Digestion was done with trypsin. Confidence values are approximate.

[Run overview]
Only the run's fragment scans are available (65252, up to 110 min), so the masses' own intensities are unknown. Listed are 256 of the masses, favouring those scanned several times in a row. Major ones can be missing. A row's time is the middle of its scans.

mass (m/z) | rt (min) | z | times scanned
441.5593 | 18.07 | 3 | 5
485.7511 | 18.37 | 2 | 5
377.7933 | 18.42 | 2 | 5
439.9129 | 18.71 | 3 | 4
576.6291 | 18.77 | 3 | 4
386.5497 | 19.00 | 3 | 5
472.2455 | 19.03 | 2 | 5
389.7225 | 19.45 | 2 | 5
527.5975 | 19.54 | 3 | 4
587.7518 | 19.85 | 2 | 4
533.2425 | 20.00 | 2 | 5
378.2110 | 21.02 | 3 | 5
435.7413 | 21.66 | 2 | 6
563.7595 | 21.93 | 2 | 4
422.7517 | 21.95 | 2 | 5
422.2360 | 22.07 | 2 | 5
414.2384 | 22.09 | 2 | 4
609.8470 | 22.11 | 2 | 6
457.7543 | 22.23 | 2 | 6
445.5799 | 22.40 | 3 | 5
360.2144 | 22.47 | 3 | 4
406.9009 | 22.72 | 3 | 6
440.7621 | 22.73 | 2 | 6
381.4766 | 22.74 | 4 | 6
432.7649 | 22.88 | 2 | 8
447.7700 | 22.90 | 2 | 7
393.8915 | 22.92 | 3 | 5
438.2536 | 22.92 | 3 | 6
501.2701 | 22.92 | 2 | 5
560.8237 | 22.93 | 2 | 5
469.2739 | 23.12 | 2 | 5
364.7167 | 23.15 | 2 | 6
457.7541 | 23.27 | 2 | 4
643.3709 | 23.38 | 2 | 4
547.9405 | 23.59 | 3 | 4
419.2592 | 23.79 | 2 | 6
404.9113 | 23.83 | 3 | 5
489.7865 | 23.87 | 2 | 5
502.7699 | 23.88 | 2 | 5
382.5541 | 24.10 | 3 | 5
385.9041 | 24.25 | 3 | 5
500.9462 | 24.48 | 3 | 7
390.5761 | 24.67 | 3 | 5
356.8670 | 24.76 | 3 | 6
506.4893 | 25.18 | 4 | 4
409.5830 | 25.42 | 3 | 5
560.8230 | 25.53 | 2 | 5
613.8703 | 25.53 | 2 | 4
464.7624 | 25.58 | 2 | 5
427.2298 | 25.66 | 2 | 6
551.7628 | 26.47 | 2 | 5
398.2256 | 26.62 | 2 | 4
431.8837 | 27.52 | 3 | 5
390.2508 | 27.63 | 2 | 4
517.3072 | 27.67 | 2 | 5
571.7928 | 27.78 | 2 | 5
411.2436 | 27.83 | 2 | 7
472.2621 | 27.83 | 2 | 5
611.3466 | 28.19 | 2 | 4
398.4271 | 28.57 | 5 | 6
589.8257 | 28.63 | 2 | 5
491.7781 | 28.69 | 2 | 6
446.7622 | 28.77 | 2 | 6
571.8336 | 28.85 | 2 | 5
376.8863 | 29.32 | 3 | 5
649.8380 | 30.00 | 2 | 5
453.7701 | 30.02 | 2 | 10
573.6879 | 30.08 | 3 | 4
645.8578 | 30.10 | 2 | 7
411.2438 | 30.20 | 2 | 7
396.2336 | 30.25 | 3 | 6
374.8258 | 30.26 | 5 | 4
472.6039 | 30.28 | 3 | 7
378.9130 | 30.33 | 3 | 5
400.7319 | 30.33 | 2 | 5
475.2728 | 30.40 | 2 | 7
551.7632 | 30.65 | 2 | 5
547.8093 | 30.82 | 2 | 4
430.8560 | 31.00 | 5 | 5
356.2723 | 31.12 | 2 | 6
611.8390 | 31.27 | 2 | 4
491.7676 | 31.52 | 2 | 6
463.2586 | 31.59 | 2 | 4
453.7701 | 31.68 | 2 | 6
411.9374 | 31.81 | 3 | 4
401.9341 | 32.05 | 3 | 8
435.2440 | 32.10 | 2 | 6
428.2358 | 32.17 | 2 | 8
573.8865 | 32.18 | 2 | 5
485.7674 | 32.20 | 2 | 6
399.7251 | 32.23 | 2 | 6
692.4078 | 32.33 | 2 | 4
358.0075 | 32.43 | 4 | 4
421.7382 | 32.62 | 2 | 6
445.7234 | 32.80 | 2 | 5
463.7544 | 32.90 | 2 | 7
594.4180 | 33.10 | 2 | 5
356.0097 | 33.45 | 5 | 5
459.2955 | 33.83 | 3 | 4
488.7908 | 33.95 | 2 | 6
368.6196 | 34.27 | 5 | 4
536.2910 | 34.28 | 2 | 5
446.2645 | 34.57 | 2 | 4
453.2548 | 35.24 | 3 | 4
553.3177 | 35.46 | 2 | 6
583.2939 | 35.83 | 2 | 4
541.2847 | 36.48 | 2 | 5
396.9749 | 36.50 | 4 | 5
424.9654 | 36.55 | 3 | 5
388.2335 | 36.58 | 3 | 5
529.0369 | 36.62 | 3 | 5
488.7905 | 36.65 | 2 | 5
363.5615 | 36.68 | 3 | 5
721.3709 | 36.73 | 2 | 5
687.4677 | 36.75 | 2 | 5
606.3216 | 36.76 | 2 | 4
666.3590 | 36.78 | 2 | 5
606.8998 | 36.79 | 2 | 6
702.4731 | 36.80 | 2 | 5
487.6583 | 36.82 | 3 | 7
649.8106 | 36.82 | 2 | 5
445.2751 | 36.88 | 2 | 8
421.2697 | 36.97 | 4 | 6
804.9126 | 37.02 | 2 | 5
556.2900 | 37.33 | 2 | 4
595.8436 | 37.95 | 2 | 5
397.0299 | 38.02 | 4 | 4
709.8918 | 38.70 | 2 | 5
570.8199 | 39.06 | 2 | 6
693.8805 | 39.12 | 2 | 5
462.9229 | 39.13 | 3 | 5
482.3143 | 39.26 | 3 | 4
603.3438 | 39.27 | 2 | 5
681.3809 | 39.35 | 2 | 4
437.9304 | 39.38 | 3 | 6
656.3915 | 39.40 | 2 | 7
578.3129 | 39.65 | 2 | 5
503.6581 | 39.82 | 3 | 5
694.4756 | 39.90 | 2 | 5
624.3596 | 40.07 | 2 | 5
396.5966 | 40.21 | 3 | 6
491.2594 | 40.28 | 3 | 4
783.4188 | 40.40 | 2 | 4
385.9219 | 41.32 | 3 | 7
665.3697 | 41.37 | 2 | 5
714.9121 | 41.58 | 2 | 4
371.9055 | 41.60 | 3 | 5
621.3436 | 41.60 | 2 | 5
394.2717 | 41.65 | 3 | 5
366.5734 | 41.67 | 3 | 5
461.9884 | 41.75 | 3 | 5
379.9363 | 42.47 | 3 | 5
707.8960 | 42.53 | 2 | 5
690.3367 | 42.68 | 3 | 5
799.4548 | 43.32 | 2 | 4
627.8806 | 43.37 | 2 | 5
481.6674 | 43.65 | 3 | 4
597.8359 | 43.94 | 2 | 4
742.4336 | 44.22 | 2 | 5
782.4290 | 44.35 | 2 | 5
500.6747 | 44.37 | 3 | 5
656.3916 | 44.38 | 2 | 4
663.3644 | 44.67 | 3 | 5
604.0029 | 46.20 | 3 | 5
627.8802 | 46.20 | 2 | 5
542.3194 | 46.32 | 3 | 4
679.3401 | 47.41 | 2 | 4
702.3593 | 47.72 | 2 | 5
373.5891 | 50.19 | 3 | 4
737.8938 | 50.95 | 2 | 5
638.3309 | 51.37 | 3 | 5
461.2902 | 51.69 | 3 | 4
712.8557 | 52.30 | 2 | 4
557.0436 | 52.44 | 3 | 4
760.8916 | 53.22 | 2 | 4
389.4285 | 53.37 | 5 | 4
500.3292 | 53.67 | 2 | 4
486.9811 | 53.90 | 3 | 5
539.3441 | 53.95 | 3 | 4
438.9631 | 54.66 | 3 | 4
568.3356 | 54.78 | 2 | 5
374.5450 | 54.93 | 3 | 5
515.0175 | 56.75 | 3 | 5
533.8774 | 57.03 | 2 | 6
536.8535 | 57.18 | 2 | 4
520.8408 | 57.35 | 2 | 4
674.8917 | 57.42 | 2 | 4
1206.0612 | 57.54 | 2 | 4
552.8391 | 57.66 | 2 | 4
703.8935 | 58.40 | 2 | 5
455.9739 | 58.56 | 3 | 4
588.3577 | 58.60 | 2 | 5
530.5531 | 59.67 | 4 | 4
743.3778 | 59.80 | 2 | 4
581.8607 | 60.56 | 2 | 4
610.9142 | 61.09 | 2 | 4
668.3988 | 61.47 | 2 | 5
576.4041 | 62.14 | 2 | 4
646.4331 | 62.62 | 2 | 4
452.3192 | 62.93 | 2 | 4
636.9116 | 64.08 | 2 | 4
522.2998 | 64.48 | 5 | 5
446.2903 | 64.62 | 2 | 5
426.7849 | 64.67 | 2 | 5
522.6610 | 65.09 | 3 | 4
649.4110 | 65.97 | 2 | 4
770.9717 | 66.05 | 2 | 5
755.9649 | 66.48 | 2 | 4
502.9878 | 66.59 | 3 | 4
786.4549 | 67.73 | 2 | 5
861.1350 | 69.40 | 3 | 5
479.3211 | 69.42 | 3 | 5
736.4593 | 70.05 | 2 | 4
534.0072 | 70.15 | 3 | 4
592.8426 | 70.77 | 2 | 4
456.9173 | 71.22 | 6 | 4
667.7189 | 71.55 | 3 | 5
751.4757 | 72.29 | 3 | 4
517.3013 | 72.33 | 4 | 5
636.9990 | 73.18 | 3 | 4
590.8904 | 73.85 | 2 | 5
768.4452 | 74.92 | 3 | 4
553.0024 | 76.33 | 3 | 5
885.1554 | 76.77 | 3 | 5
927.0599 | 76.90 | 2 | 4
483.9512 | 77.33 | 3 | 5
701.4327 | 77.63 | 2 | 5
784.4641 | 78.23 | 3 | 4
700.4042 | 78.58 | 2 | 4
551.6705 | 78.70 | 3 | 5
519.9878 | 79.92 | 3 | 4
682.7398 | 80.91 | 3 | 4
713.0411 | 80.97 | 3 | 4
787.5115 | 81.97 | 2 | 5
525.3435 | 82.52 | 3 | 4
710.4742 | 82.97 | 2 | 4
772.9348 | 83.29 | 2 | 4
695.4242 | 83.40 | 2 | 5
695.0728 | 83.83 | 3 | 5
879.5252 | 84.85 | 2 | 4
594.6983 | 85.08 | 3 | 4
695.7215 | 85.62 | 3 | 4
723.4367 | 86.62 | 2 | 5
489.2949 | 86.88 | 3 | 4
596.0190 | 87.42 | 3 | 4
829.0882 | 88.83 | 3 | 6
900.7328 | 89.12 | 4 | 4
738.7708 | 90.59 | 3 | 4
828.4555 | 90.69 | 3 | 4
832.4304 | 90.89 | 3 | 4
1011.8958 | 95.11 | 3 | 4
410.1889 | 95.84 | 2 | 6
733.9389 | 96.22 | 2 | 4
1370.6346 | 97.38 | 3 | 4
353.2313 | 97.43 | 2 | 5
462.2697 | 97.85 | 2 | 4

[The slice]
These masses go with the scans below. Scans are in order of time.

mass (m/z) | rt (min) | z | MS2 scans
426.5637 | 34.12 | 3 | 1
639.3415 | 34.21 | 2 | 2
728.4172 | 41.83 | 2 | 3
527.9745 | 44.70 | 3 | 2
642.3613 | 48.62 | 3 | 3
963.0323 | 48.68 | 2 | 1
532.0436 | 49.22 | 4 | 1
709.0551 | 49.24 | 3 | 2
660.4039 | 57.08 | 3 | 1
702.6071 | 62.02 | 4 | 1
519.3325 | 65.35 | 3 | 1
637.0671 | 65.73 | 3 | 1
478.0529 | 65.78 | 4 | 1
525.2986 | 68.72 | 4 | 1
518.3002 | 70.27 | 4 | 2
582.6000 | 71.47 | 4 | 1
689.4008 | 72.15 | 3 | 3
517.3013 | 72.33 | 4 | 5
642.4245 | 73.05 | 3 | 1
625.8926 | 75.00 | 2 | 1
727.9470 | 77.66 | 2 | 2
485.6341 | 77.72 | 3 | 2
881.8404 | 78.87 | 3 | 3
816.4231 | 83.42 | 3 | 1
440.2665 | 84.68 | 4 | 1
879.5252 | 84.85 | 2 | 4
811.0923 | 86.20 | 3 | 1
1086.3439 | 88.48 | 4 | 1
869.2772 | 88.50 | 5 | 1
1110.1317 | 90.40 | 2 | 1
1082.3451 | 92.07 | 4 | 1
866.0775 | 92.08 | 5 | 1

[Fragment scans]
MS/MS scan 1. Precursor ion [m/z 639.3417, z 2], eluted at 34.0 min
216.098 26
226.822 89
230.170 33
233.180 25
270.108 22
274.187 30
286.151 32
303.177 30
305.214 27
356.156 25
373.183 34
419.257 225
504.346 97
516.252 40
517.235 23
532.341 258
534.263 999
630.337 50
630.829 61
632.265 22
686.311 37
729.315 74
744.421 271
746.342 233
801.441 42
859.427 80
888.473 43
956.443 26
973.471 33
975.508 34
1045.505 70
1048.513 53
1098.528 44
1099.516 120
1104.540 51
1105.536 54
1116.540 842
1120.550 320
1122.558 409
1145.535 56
Fragment assignments: [(216.098, "internal-SQ"), (270.108, "internal-PDG"), (286.151, "y2-NH3"), (303.177, "y2"), (305.214, "intact tag"), (373.183, "y3-NH3"), (419.257, "b1"), (504.346, "a2"), (516.252, "y5-H2O"), (517.235, "y5-NH3"), (532.341, "b2"), (534.263, "y5"), (630.337, "prec-H2O(2+)"), (630.829, "prec-NH3(2+)"), (632.265, "y6-NH3"), (729.315, "y7-NH3"), (744.421, "b4"), (746.342, "y7"), (801.441, "b5"), (859.427, "y8"), (888.473, "b6"), (975.508, "b7")]
Candidates, best first:
* [+304.2071]-NLPDGSSQR (99%)

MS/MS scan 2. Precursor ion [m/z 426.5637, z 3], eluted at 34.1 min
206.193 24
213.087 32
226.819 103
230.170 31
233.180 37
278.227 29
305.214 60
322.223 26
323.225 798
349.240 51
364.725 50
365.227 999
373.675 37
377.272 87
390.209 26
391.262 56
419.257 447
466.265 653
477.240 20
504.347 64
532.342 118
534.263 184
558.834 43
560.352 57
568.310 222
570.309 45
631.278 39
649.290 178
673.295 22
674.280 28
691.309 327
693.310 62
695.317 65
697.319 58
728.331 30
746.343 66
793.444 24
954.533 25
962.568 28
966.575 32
The same neutral mass as scan 1, in a different charge state and at about the same time. Shared peaks include scan 1's b1, b2, y5 and y7.
Fragment assignments: [(305.214, "intact tag"), (373.675, "y7(2+)"), (390.209, "y3"), (391.262, "a1"), (419.257, "b1"), (477.240, "y4"), (504.347, "a2"), (532.342, "b2"), (534.263, "y5"), (631.278, "y6-H2O"), (649.290, "y6"), (728.331, "y7-H2O"), (746.343, "y7")]
Candidates, best first:
* [+304.2071]-NLPDGSSQR (99%)

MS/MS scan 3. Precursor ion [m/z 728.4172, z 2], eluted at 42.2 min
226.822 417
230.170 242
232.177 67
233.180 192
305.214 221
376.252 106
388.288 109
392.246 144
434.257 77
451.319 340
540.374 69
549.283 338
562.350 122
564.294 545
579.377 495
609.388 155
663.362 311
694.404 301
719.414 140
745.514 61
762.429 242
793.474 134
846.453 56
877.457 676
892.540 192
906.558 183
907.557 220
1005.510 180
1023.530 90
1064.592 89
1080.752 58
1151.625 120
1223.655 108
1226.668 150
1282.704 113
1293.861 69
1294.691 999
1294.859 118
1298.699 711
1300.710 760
Fragment assignments: [(305.214, "intact tag"), (392.246, "b1"), (451.319, "y1"), (562.350, "y2-NH3"), (564.294, "b3"), (579.377, "y2"), (663.362, "b4"), (694.404, "y3"), (719.414, "prec-H2O(2+)"), (762.429, "b5"), (793.474, "y4"), (877.457, "b6"), (892.540, "y5"), (1005.510, "b7"), (1064.592, "y7")]
Candidates, best first:
* [+304.2071]-SGDVVDQK[+304.2071] (99%)

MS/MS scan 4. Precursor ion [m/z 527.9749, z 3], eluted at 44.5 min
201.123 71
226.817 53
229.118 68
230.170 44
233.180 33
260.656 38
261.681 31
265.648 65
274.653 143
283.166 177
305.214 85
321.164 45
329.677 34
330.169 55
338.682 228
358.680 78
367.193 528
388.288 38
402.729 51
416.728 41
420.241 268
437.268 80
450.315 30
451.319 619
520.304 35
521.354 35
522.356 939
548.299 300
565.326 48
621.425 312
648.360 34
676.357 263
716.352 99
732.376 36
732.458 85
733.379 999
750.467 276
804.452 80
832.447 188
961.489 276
Fragment assignments: [(201.123, "internal-VE-CO"), (229.118, "internal-VE"), (261.681, "y2(2+)"), (305.214, "intact tag"), (420.241, "b1"), (451.319, "y1"), (520.304, "a2"), (522.356, "y2"), (548.299, "b2"), (621.425, "y3"), (648.360, "a3"), (676.357, "b3"), (716.352, "b4-NH3"), (732.458, "y4-H2O"), (733.379, "b4"), (750.467, "y4"), (804.452, "a5"), (832.447, "b5"), (961.489, "b6")]
Candidates, best first:
* [+304.2071]-DQQGVEVAK[+304.2071] (99%)

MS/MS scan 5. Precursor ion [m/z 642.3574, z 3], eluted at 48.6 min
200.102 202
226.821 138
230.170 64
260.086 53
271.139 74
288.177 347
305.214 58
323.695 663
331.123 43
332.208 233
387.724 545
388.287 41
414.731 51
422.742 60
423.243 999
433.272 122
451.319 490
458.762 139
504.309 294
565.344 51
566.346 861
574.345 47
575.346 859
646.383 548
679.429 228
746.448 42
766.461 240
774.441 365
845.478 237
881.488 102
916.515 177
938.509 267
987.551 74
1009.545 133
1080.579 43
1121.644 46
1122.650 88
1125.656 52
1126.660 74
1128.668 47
Fragment assignments: [(200.102, "internal-AQ"), (260.086, "internal-GDS"), (271.139, "internal-AAQ"), (305.214, "intact tag"), (331.123, "internal-AGDS"), (433.272, "b1"), (451.319, "y1"), (504.309, "b2"), (566.346, "y2"), (575.346, "b3"), (646.383, "b4"), (679.429, "y3"), (746.448, "a5"), (766.461, "y4"), (774.441, "b5"), (845.478, "b6"), (881.488, "y5"), (916.515, "b7"), (938.509, "y6"), (987.551, "b8"), (1009.545, "y7"), (1080.579, "y8")]
Candidates, best first:
* [+304.2071]-QAAAQAAAGDSLDK[+304.2071] (99%)

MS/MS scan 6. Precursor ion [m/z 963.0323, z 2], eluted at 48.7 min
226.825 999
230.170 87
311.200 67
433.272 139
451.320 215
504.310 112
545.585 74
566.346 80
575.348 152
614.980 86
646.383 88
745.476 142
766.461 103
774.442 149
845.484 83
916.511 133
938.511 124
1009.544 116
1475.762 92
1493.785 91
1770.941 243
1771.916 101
The same neutral mass as scan 5, in a different charge state and at about the same time. Recurring here: scan 5's b5, b6, b7, y1, y2, y4, y6 and y7.
Fragment assignments: [(433.272, "b1"), (451.320, "y1"), (504.310, "b2"), (566.346, "y2"), (575.348, "b3"), (646.383, "b4"), (766.461, "y4"), (774.442, "b5"), (845.484, "b6"), (916.511, "b7"), (938.511, "y6"), (1009.544, "y7"), (1475.762, "y13-NH3")]
Candidates, best first:
* [+304.2071]-QAAAQAAAGDSLDK[+304.2071] (99%)

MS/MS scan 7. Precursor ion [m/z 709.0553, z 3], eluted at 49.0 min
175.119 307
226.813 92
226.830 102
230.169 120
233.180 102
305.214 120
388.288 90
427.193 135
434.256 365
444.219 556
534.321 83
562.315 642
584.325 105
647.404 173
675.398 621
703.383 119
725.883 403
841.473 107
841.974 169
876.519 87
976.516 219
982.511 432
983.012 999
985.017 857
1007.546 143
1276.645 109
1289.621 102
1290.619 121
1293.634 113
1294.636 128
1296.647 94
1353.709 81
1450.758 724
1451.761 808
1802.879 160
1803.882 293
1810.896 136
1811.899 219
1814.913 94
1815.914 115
Fragment assignments: [(175.119, "y1"), (305.214, "intact tag"), (427.193, "y4-NH3"), (434.256, "b1"), (444.219, "y4"), (534.321, "a2"), (562.315, "b2"), (584.325, "y7(2+)"), (647.404, "a3"), (675.398, "b3"), (703.383, "prec-NH3(3+)"), (725.883, "y10(2+)"), (841.473, "b9(2+)"), (841.974, "b9(2+) 13C"), (876.519, "y5"), (1007.546, "internal-PGEQYK[+304.2071]"), (1353.709, "y9"), (1450.758, "y10"), (1451.761, "y10 13C")]
Candidates, best first:
* [+304.2071]-EQIPGEQYK[+304.2071]PGDR (99%)

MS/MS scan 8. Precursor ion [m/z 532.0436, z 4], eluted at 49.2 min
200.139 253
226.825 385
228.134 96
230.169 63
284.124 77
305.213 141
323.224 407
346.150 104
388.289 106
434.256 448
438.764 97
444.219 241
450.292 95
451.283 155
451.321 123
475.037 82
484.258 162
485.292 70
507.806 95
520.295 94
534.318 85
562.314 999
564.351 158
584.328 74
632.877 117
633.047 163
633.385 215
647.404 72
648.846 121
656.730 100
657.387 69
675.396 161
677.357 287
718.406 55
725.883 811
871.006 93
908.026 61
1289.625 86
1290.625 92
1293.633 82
The same neutral mass as scan 7, at another charge and at about the same time. Shared peaks include that scan's b1, b2, b3, y4, y7(2+) and y10(2+).
Fragment assignments: [(284.124, "internal-PGE"), (305.213, "intact tag"), (434.256, "b1"), (438.764, "y5(2+)"), (444.219, "y4"), (484.258, "y10(3+)"), (520.295, "y6(2+)"), (534.318, "a2"), (562.314, "b2"), (584.328, "y7(2+)"), (647.404, "a3"), (648.846, "y8(2+)"), (657.387, "b3-H2O"), (675.396, "b3"), (677.357, "y9(2+)"), (725.883, "y10(2+)")]
Candidates, best first:
* [+304.2071]-EQIPGEQYK[+304.2071]PGDR (99%)

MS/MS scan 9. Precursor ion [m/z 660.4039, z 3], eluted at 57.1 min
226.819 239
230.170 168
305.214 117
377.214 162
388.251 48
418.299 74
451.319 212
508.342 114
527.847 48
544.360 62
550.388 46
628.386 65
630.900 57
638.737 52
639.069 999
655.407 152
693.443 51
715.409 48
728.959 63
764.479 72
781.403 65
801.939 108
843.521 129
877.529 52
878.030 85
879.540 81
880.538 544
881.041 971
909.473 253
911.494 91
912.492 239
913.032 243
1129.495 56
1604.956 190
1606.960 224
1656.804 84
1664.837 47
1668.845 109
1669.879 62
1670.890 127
Fragment assignments: [(305.214, "intact tag"), (451.319, "y1"), (508.342, "y2"), (544.360, "y4(2+)"), (639.069, "prec-CH4SO(3+)"), (655.407, "y3"), (693.443, "y8(2+)"), (715.409, "b6-CH4SO"), (728.959, "y9(2+)"), (764.479, "y10(2+)")]
Candidates, best first:
* [+304.2071]-M[+15.9949]AAGAGIK[+304.2071]FGK[+304.2071] (90%)

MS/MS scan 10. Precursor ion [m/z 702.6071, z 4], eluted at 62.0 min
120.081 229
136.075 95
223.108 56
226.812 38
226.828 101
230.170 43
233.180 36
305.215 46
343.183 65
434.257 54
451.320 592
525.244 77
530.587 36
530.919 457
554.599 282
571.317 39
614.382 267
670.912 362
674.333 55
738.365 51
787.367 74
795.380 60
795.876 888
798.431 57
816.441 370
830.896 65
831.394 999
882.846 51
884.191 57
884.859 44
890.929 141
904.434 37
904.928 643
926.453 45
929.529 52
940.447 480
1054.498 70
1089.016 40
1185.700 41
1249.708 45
Fragment assignments: [(120.081, "imm. F"), (136.075, "imm. Y"), (305.215, "intact tag"), (343.183, "b3(2+)"), (434.257, "b1"), (451.320, "y1"), (530.587, "b10(3+)"), (571.317, "b2"), (614.382, "y2"), (795.380, "b10(2+)"), (798.431, "y4-H2O"), (816.441, "y4"), (830.896, "b11(2+)"), (904.434, "b12(2+)"), (929.529, "y5"), (1089.016, "b16-NH3(2+)")]
Candidates, best first:
* [+304.2071]-EHNFTREQQDAFAIDSYK[+304.2071] (90%)

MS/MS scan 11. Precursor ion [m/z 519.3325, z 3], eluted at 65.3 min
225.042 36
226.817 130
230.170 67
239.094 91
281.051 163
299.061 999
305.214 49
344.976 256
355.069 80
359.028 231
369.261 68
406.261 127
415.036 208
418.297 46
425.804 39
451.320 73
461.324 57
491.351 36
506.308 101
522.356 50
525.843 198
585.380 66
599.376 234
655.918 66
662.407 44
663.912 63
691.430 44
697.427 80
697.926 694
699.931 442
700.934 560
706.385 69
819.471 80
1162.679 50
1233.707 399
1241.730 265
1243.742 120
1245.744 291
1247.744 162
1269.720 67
Fragment assignments: [(305.214, "intact tag"), (369.261, "b1(2+)"), (425.804, "b2(2+)"), (461.324, "b3(2+)"), (506.308, "y4"), (525.843, "b4(2+)"), (599.376, "b5(2+)"), (655.918, "b6(2+)"), (706.385, "y6"), (819.471, "y7")]
Candidates, best first:
* [+304.2071]-K[+304.2071]IAEFIAR (90%)

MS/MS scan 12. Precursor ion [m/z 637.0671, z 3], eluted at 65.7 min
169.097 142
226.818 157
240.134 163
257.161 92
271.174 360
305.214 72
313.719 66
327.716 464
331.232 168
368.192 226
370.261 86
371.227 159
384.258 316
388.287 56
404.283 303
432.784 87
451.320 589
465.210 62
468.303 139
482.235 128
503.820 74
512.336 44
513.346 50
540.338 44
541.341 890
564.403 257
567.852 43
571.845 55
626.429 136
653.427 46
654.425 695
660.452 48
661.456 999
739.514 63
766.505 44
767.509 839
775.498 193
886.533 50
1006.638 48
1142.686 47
Fragment assignments: [(169.097, "internal-PA"), (240.134, "internal-PAA"), (271.174, "b2(2+)"), (305.214, "intact tag"), (327.716, "b3(2+)"), (331.232, "y3(2+)"), (368.192, "internal-PAAQ"), (384.258, "b4(2+)"), (404.283, "b1"), (432.784, "b5(2+)"), (451.320, "y1"), (468.303, "b6(2+)"), (482.235, "internal-PAAQN"), (503.820, "b7(2+)"), (513.346, "a2"), (541.341, "b2"), (564.403, "y2"), (567.852, "b8(2+)"), (571.845, "y8(2+)"), (626.429, "a3"), (654.425, "b3"), (661.456, "y3"), (739.514, "a4"), (767.509, "b4"), (775.498, "y4"), (886.533, "y5-NH3"), (1006.638, "b7"), (1142.686, "y8")]
Candidates, best first:
* [+304.2071]-VHIIPAAQNPLK[+304.2071] (99%)

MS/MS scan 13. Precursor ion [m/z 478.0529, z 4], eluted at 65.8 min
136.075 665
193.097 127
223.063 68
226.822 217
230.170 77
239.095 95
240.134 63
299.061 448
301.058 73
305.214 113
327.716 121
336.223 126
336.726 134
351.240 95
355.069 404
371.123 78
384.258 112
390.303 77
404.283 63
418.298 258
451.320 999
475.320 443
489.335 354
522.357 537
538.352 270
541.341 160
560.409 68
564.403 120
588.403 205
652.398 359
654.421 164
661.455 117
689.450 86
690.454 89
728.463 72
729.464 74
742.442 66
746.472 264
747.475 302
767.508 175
Same neutral mass as scan 12, in a different charge state and at about the same time. Recurring here: scan 12's b2, b3, b3(2+), b4, b4(2+), y1, y2 and y3.
Fragment assignments: [(240.134, "internal-PAA"), (305.214, "intact tag"), (327.716, "b3(2+)"), (384.258, "b4(2+)"), (404.283, "b1"), (451.320, "y1"), (541.341, "b2"), (564.403, "y2"), (654.421, "b3"), (661.455, "y3"), (767.508, "b4")]
Candidates, best first:
* [+304.2071]-VHIIPAAQNPLK[+304.2071] (99%)

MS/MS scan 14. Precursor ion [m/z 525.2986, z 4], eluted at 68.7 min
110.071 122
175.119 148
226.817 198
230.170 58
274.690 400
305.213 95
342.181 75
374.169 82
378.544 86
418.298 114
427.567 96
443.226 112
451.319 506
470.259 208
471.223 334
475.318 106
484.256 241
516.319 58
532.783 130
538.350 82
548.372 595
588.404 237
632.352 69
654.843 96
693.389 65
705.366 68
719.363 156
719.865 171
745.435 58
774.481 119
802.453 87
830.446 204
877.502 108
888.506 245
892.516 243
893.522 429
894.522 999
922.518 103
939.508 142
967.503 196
Fragment assignments: [(110.071, "imm. H"), (274.690, "y2(2+)"), (305.213, "intact tag"), (342.181, "internal-PPF"), (374.169, "internal-PFE"), (418.298, "b1"), (451.319, "y1"), (471.223, "internal-PPFE"), (475.318, "b2"), (484.256, "b5(2+)"), (532.783, "b6(2+)"), (548.372, "y2"), (654.843, "b8(2+)"), (693.389, "b3"), (719.363, "b9(2+)"), (719.865, "b9(2+) 13C"), (802.453, "a4"), (830.446, "b4"), (939.508, "a5"), (967.503, "b5")]
Candidates, best first:
* [+304.2071]-LGW[+31.9898]HHPPFEIPK[+304.2071] (90%)

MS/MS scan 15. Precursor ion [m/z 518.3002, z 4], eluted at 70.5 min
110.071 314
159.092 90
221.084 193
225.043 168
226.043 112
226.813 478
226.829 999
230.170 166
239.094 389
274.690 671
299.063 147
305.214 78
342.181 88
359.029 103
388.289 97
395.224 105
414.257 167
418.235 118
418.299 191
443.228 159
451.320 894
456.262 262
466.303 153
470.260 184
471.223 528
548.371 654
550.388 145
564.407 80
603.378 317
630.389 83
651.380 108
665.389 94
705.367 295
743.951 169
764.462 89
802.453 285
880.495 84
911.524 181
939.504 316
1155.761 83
Relative to scan 14, this peptide measures about 27.99 Da lighter. The peaks in common include scan 14's b1, y1, y2 and y2(2+). Moved by the same mass, divided by the ion's charge: scan 14's b3 to 665.389, b4 to 802.453, b5 to 939.504, b5(2+) to 470.260, b9(2+) to 705.367.
Fragment assignments: [(110.071, "imm. H"), (159.092, "imm. W"), (274.690, "y2(2+)"), (305.214, "intact tag"), (342.181, "internal-PPF"), (418.299, "b1"), (451.320, "y1"), (470.260, "b5(2+)"), (471.223, "internal-PPFE"), (548.371, "y2"), (665.389, "b3"), (705.367, "b9(2+)"), (802.453, "b4"), (939.504, "b5")]
Candidates, best first:
* [+304.2071]-LGW[+3.9949]HHPPFEIPK[+304.2071] (90%)

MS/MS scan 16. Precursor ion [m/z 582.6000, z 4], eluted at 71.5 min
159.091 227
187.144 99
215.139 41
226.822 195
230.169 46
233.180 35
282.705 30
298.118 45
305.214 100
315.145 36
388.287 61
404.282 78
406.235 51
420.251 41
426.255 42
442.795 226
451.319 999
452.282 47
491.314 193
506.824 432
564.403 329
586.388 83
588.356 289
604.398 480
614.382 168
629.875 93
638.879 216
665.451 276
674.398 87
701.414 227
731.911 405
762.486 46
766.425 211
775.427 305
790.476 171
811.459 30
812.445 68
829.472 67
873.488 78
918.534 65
Fragment assignments: [(187.144, "internal-LT-CO"), (215.139, "internal-LT"), (282.705, "y2(2+)"), (305.214, "intact tag"), (442.795, "b2(2+)"), (451.319, "y1"), (452.282, "b1"), (506.824, "b3(2+)"), (564.403, "y2"), (588.356, "b4(2+)"), (629.875, "b5-H2O(2+)"), (638.879, "b5(2+)"), (665.451, "y3"), (674.398, "b6(2+)"), (731.911, "b7(2+)"), (766.425, "b8-H2O(2+)"), (775.427, "b8(2+)"), (873.488, "b10-H2O(2+)")]
Candidates, best first:
* [+304.2071]-FK[+304.2071]QYTADSLTLK[+304.2071] (98%)
Looks chimeric with: [+304.2071]-VSLWQQSYK[+304.2071] (3+), giving b2 491.314, b3 604.398, y2 614.382, y3 701.414, b4 790.476, y4 829.472, b5 918.534

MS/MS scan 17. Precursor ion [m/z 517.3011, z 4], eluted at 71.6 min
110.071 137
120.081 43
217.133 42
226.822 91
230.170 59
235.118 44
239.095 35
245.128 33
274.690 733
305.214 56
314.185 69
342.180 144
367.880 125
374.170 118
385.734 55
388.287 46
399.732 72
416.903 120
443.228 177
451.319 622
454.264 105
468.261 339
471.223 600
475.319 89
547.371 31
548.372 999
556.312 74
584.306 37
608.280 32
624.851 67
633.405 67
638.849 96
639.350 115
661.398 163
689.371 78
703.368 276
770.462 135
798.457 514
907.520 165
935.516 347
Relative to scan 15, this peptide measures about 4.00 Da lighter. The peaks in common include that scan's y1, y2 and y2(2+). Shifted by that mass, divided by the ion's charge: scan 15's b3 to 661.398, b4 to 798.457, b5 to 935.516, b5(2+) to 468.261, b9(2+) to 703.368.
Fragment assignments: [(110.071, "imm. H"), (120.081, "imm. F"), (217.133, "internal-PF-CO"), (235.118, "internal-HP"), (245.128, "internal-PF"), (274.690, "y2(2+)"), (305.214, "intact tag"), (342.180, "internal-PPF"), (374.170, "internal-PFE"), (399.732, "b4(2+)"), (451.319, "y1"), (468.261, "b5(2+)"), (471.223, "internal-PPFE"), (475.319, "b2"), (548.372, "y2"), (556.312, "b7-H2O(2+)"), (584.306, "internal-PPFEI"), (633.405, "a3"), (638.849, "b8(2+)"), (639.350, "b8(2+) 13C"), (661.398, "b3"), (703.368, "b9(2+)"), (770.462, "a4"), (798.457, "b4"), (907.520, "a5"), (935.516, "b5")]
Candidates, best first:
* [+304.2071]-LGWHHPPFEIPK[+304.2071] (99%)

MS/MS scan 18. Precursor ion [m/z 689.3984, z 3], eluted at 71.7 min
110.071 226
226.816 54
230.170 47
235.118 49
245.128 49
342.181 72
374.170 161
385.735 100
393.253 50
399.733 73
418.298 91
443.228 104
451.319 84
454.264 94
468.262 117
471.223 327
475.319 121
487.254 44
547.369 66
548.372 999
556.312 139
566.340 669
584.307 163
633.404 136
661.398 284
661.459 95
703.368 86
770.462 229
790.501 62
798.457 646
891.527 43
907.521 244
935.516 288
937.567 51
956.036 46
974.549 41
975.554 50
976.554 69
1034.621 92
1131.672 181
Same neutral mass as scan 17, in a different charge state and at about the same time. Recurring here: that scan's b3, b4, b4(2+), b5, b5(2+), b9(2+), y1 and y2.
Fragment assignments: [(110.071, "imm. H"), (235.118, "internal-HP"), (245.128, "internal-PF"), (342.181, "internal-PPF"), (374.170, "internal-PFE"), (399.733, "b4(2+)"), (418.298, "b1"), (451.319, "y1"), (468.262, "b5(2+)"), (471.223, "internal-PPFE"), (475.319, "b2"), (487.254, "internal-PFEI"), (548.372, "y2"), (556.312, "b7-H2O(2+)"), (566.340, "y7(2+)"), (584.307, "internal-PPFEI"), (633.404, "a3"), (661.398, "b3"), (661.459, "y3"), (703.368, "b9(2+)"), (770.462, "a4"), (790.501, "y4"), (798.457, "b4"), (907.521, "a5"), (935.516, "b5"), (937.567, "y5"), (1034.621, "y6"), (1131.672, "y7")]
Candidates, best first:
* [+304.2071]-LGWHHPPFEIPK[+304.2071] (99%)

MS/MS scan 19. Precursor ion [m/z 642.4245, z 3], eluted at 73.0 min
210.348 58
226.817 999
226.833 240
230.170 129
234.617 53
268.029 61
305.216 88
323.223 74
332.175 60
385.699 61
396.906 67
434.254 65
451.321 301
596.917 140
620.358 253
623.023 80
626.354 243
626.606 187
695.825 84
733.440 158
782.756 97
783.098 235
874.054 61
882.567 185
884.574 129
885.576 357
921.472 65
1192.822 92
Fragment assignments: [(305.216, "intact tag"), (451.321, "y1"), (596.917, "y5(2+)"), (620.358, "b3"), (733.440, "b4"), (1192.822, "y5")]
Candidates, best first:
* [+304.2071]-SIDLPIVK[+304.2071]K[+304.2071] (60%)
* something else (40%)

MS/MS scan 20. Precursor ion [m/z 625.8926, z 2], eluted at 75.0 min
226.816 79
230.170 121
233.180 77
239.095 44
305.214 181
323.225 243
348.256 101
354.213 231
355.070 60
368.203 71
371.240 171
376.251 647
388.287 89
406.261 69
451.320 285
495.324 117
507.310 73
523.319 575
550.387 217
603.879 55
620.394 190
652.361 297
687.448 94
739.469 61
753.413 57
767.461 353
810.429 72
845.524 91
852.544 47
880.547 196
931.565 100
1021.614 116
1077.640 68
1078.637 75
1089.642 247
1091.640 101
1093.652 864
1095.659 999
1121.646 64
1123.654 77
Fragment assignments: [(305.214, "intact tag"), (354.213, "y3-NH3"), (371.240, "y3"), (406.261, "b1"), (507.310, "b2"), (620.394, "b3"), (739.469, "a4"), (767.461, "b4"), (845.524, "y7"), (880.547, "b5")]
Candidates, best first:
* [+304.2071]-TTLFIPVR (99%)

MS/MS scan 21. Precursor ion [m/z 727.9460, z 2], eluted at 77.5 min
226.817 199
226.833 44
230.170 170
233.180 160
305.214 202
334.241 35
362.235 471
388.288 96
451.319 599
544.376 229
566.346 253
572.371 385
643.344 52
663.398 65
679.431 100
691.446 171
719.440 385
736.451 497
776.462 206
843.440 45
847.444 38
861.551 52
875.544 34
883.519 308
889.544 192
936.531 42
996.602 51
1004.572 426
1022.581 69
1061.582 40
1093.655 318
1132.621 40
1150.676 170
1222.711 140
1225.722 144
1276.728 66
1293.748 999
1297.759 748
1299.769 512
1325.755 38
Fragment assignments: [(305.214, "intact tag"), (334.241, "a1"), (362.235, "b1"), (451.319, "y1"), (544.376, "a3"), (566.346, "y2"), (572.371, "b3"), (643.344, "internal-PLFGLD"), (679.431, "y3"), (691.446, "a4"), (719.440, "b4"), (736.451, "y4"), (776.462, "b5"), (861.551, "a6"), (883.519, "y5"), (889.544, "b6"), (996.602, "y6"), (1004.572, "b7"), (1093.655, "y7")]
Candidates, best first:
* [+304.2071]-GPLFGLDK[+304.2071] (99%)

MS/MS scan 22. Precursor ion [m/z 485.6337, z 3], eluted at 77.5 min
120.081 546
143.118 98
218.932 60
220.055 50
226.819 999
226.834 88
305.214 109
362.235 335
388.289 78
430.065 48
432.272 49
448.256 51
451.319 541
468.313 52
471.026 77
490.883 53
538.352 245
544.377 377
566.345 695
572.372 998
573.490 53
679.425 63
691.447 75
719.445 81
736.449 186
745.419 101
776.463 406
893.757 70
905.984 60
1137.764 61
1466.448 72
The same neutral mass as scan 21, in a different charge state and at about the same time. Shared peaks include scan 21's b1, b3, b4, b5, y1, y2, y3 and y4.
Fragment assignments: [(120.081, "imm. F"), (305.214, "intact tag"), (362.235, "b1"), (451.319, "y1"), (544.377, "a3"), (566.345, "y2"), (572.372, "b3"), (679.425, "y3"), (691.447, "a4"), (719.445, "b4"), (736.449, "y4"), (776.463, "b5")]
Candidates, best first:
* [+304.2071]-GPLFGLDK[+304.2071] (99%)

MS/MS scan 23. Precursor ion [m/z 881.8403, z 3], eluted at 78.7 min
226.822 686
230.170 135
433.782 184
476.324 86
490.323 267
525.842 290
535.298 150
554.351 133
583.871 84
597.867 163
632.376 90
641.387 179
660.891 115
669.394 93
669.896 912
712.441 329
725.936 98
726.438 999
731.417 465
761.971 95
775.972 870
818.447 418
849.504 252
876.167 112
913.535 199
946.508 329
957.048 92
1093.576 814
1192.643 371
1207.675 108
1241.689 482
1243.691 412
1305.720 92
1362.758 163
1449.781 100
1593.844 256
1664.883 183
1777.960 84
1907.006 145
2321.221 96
Fragment assignments: [(433.782, "b2(2+)"), (490.323, "b3(2+)"), (525.842, "b4(2+)"), (535.298, "y4"), (554.351, "b5(2+)"), (597.867, "b6(2+)"), (632.376, "b7-H2O(2+)"), (641.387, "b7(2+)"), (660.891, "b8-H2O(2+)"), (669.896, "b8(2+)"), (726.438, "b9(2+)"), (731.417, "y6"), (775.972, "b10(2+)"), (818.447, "y7"), (849.504, "b11(2+)"), (876.167, "prec-NH3(3+)"), (913.535, "b12(2+)"), (946.508, "y8"), (957.048, "b13(2+)"), (1093.576, "y9"), (1192.643, "y10"), (1305.720, "y11"), (1362.758, "y12"), (1449.781, "y13"), (1593.844, "y15"), (1664.883, "y16"), (1777.960, "y17"), (1907.006, "y18")]
Candidates, best first:
* [+304.2071]-K[+304.2071]ELAGSSGLVFQSPVFVNR (99%)

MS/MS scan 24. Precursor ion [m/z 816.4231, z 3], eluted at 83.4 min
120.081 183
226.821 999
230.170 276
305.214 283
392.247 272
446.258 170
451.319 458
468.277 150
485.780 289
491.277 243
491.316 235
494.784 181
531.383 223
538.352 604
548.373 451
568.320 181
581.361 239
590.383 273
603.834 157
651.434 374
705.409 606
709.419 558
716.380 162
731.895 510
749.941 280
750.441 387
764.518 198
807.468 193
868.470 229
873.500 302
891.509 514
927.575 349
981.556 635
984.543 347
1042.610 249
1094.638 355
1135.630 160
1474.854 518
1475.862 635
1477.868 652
Fragment assignments: [(120.081, "imm. F"), (305.214, "intact tag"), (451.319, "y1"), (468.277, "b1"), (581.361, "b2"), (709.419, "b3"), (984.543, "b5")]
Candidates, best first:
* [+304.2071]-YIQFQIGNYM[+15.9949]ATDMK[+304.2071] (70%)
* [+304.2071]-YIQFQIGNYMATDM[+15.9949]K[+304.2071] (20%)
Localization is not certain.

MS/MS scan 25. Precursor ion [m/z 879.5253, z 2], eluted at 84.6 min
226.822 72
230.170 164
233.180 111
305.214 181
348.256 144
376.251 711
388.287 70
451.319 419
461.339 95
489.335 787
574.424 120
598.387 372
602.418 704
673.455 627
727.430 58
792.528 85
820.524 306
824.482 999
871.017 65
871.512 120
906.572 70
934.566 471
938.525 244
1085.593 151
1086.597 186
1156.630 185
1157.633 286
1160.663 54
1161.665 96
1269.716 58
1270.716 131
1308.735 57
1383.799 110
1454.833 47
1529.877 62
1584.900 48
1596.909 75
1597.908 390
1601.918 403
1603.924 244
Fragment assignments: [(305.214, "intact tag"), (348.256, "a1"), (376.251, "b1"), (451.319, "y1"), (461.339, "a2"), (489.335, "b2"), (574.424, "a3"), (598.387, "y2"), (602.418, "b3"), (673.455, "b4"), (727.430, "y3"), (792.528, "a5"), (820.524, "b5"), (824.482, "y4"), (871.017, "prec-NH3(2+)"), (871.512, "prec-NH3(2+) 13C"), (906.572, "a6"), (934.566, "b6"), (938.525, "y5"), (1085.593, "y6"), (1086.597, "y6 13C"), (1156.630, "y7"), (1160.663, "b8"), (1269.716, "y8")]
Candidates, best first:
* [+304.2071]-ALIAFNPEFK[+304.2071] (99%)

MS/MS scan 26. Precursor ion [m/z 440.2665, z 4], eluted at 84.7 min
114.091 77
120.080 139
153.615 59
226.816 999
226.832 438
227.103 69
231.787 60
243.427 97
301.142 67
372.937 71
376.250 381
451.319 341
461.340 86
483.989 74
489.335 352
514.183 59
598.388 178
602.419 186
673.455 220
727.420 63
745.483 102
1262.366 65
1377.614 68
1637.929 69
The same neutral mass as scan 25, in a different charge state and at about the same time. The peaks in common include that scan's b1, b2, b3, b4, y1 and y2.
Fragment assignments: [(120.080, "imm. F"), (227.103, "internal-PE"), (376.250, "b1"), (451.319, "y1"), (461.340, "a2"), (489.335, "b2"), (598.388, "y2"), (602.419, "b3"), (673.455, "b4")]
Candidates, best first:
* [+304.2071]-ALIAFNPEFK[+304.2071] (99%)

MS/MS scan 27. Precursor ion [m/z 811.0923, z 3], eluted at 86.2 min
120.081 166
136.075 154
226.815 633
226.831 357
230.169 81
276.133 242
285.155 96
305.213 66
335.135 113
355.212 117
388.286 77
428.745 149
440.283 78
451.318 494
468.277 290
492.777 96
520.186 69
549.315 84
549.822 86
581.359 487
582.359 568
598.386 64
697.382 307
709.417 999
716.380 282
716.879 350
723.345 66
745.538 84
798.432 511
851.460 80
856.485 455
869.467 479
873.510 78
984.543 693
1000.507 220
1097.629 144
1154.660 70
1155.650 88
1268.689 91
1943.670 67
Fragment assignments: [(120.081, "imm. F"), (136.075, "imm. Y"), (276.133, "internal-QF"), (285.155, "internal-IGN"), (305.213, "intact tag"), (335.135, "internal-GNY"), (440.283, "a1"), (451.318, "y1"), (468.277, "b1"), (581.359, "b2"), (582.359, "y2"), (697.382, "y3"), (709.417, "b3"), (798.432, "y4"), (851.460, "y5-H2O"), (856.485, "b4"), (869.467, "y5"), (984.543, "b5"), (1000.507, "y6"), (1097.629, "b6"), (1268.689, "b8")]
Candidates, best first:
* [+304.2071]-YIQFQIGNYMATDMK[+304.2071] (99%)

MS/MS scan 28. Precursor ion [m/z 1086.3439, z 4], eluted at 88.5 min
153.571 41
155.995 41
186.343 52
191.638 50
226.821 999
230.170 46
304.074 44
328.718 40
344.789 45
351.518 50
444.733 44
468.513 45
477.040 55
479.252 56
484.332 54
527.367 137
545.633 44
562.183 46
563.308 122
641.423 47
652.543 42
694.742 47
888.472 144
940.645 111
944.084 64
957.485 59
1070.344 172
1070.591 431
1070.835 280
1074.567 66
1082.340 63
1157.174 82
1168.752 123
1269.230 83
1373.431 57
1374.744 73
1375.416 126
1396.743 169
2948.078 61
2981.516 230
Fragment assignments: [(527.367, "y4(2+)"), (563.308, "b3"), (641.423, "y6(2+)"), (888.472, "b6"), (940.645, "y3"), (957.485, "b7-H2O"), (1070.344, "prec-CH4SO(4+)"), (1070.591, "prec-CH4SO(4+) 13C"), (1070.835, "prec-CH4SO(4+) 13C2"), (1074.567, "b8"), (1157.174, "y15(2+)"), (1168.752, "y5"), (1269.230, "y17(2+)")]
Candidates, best first:
* [+304.2071]-SGNPLDSVTQM[+15.9949]GAQVSHGQLETILNYIDIGK[+304.2071]K[+304.2071] (90%)

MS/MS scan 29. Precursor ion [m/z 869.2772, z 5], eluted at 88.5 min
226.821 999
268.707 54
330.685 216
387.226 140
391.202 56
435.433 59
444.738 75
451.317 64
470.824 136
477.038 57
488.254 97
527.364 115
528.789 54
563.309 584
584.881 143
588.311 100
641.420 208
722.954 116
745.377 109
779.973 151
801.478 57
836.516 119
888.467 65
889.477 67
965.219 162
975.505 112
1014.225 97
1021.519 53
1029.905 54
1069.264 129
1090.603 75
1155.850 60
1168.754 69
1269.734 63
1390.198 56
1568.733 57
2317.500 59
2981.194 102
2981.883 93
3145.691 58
Same neutral mass as scan 28, in a different charge state and at about the same time. Recurring here: scan 28's b3, b6, y4(2+), y5 and y6(2+).
Fragment assignments: [(451.317, "y1"), (470.824, "y3(2+)"), (527.364, "y4(2+)"), (563.309, "b3"), (584.881, "y5(2+)"), (641.420, "y6(2+)"), (722.954, "y7(2+)"), (779.973, "y8(2+)"), (836.516, "y9(2+)"), (888.467, "b6"), (889.477, "b6 13C"), (975.505, "b7"), (1168.754, "y5")]
Candidates, best first:
* [+304.2071]-SGNPLDSVTQM[+15.9949]GAQVSHGQLETILNYIDIGK[+304.2071]K[+304.2071] (90%)

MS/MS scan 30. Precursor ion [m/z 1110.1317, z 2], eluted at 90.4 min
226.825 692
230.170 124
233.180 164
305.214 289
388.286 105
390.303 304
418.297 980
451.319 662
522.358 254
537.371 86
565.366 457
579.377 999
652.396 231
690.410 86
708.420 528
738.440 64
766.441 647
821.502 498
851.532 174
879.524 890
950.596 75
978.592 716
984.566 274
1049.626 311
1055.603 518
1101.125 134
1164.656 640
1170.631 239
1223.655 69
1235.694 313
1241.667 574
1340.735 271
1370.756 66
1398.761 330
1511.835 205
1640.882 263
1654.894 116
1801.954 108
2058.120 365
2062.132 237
Fragment assignments: [(305.214, "intact tag"), (390.303, "a1"), (418.297, "b1"), (451.319, "y1"), (522.358, "y2"), (537.371, "a2"), (565.366, "b2"), (579.377, "y3"), (652.396, "b3"), (690.410, "y4-H2O"), (708.420, "y4"), (766.441, "b4"), (821.502, "y5"), (851.532, "a5"), (879.524, "b5"), (950.596, "a6"), (978.592, "b6"), (984.566, "y6"), (1049.626, "b7"), (1055.603, "y7"), (1101.125, "prec-H2O(2+)"), (1164.656, "b8"), (1170.631, "y8"), (1223.655, "y9-H2O"), (1235.694, "b9"), (1241.667, "y9"), (1340.735, "y10"), (1370.756, "a10"), (1398.761, "b10"), (1511.835, "b11"), (1640.882, "b12"), (1654.894, "y13"), (1801.954, "y14")]
Candidates, best first:
* [+304.2071]-LFSNLVADAYLEGAK[+304.2071] (99%)

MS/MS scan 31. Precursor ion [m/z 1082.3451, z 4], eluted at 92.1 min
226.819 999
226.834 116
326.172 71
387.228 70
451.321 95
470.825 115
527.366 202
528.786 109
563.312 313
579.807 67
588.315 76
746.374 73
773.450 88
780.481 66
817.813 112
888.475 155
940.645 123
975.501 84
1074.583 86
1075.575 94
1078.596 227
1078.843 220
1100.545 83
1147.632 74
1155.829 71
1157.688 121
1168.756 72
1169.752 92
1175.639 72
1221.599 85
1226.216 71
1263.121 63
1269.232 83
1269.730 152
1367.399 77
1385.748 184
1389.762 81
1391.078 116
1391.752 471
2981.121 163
Compared with scan 28, this peptide measures about 16.00 Da lighter. Shared peaks include that scan's b3, b6, b8, y3, y4(2+), y5 and y17(2+).
Fragment assignments: [(326.172, "internal-PLD"), (451.321, "y1"), (470.825, "y3(2+)"), (527.366, "y4(2+)"), (563.312, "b3"), (773.450, "b5"), (888.475, "b6"), (940.645, "y3"), (975.501, "b7"), (1074.583, "b8"), (1168.756, "y5"), (1169.752, "y5 13C"), (1263.121, "b22-NH3(2+)"), (1269.232, "y17(2+)"), (1269.730, "y17(2+) 13C")]
Candidates, best first:
* [+304.2071]-SGNPLDSVTQMGAQVSHGQLETILNYIDIGK[+304.2071]K[+304.2071] (90%)

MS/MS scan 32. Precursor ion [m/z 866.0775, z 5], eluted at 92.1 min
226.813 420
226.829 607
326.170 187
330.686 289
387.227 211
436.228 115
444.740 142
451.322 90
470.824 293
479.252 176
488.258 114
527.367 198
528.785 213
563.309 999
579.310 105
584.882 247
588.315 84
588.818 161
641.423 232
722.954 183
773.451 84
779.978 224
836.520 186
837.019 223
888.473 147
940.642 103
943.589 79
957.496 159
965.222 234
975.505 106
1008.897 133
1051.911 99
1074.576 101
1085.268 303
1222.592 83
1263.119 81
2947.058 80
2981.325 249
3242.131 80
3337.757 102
Same neutral mass as scan 31, at another charge and at about the same time. Recurring here: scan 31's b5, b6, b7, b8, y1, y3, y3(2+) and y4(2+).
Fragment assignments: [(326.170, "internal-PLD"), (436.228, "internal-HGQL"), (451.322, "y1"), (470.824, "y3(2+)"), (527.367, "y4(2+)"), (563.309, "b3"), (584.882, "y5(2+)"), (641.423, "y6(2+)"), (722.954, "y7(2+)"), (773.451, "b5"), (779.978, "y8(2+)"), (836.520, "y9(2+)"), (837.019, "y9(2+) 13C"), (888.473, "b6"), (940.642, "y3"), (943.589, "y11(2+)"), (957.496, "b7-H2O"), (975.505, "b7"), (1074.576, "b8"), (1263.119, "b22-NH3(2+)")]
Candidates, best first:
* [+304.2071]-SGNPLDSVTQMGAQVSHGQLETILNYIDIGK[+304.2071]K[+304.2071] (90%)

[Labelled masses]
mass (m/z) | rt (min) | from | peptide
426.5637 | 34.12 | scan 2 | [+304.2071]-NLPDGSSQR
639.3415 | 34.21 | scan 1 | [+304.2071]-NLPDGSSQR
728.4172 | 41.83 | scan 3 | [+304.2071]-SGDVVDQK[+304.2071]
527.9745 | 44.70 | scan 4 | [+304.2071]-DQQGVEVAK[+304.2071]
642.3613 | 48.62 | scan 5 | [+304.2071]-QAAAQAAAGDSLDK[+304.2071]
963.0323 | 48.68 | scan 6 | [+304.2071]-QAAAQAAAGDSLDK[+304.2071]
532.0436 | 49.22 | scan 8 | [+304.2071]-EQIPGEQYK[+304.2071]PGDR
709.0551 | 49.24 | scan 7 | [+304.2071]-EQIPGEQYK[+304.2071]PGDR
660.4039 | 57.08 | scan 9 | [+304.2071]-M[+15.9949]AAGAGIK[+304.2071]FGK[+304.2071]
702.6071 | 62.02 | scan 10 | [+304.2071]-EHNFTREQQDAFAIDSYK[+304.2071]
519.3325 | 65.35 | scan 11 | [+304.2071]-K[+304.2071]IAEFIAR
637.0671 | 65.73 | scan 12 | [+304.2071]-VHIIPAAQNPLK[+304.2071]
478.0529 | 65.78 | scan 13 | [+304.2071]-VHIIPAAQNPLK[+304.2071]
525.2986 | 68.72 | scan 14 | [+304.2071]-LGW[+31.9898]HHPPFEIPK[+304.2071]
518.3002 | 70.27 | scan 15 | [+304.2071]-LGW[+3.9949]HHPPFEIPK[+304.2071]
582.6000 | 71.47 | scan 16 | [+304.2071]-FK[+304.2071]QYTADSLTLK[+304.2071]
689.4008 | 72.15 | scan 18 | [+304.2071]-LGWHHPPFEIPK[+304.2071]
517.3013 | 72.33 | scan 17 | [+304.2071]-LGWHHPPFEIPK[+304.2071]
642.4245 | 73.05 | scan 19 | [+304.2071]-SIDLPIVK[+304.2071]K[+304.2071] (uncertain)
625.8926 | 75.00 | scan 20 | [+304.2071]-TTLFIPVR
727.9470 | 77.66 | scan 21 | [+304.2071]-GPLFGLDK[+304.2071]
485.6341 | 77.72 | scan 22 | [+304.2071]-GPLFGLDK[+304.2071]
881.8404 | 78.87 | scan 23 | [+304.2071]-K[+304.2071]ELAGSSGLVFQSPVFVNR
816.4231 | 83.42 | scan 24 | [+304.2071]-YIQFQIGNYM[+15.9949]ATDMK[+304.2071] (site uncertain)
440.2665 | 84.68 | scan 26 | [+304.2071]-ALIAFNPEFK[+304.2071]
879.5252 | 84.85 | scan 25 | [+304.2071]-ALIAFNPEFK[+304.2071]
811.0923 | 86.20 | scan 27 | [+304.2071]-YIQFQIGNYMATDMK[+304.2071]
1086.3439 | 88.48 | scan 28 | [+304.2071]-SGNPLDSVTQM[+15.9949]GAQVSHGQLETILNYIDIGK[+304.2071]K[+304.2071]
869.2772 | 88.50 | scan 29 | [+304.2071]-SGNPLDSVTQM[+15.9949]GAQVSHGQLETILNYIDIGK[+304.2071]K[+304.2071]
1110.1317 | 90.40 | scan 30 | [+304.2071]-LFSNLVADAYLEGAK[+304.2071]
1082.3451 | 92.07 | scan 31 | [+304.2071]-SGNPLDSVTQMGAQVSHGQLETILNYIDIGK[+304.2071]K[+304.2071]
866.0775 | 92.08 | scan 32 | [+304.2071]-SGNPLDSVTQMGAQVSHGQLETILNYIDIGK[+304.2071]K[+304.2071]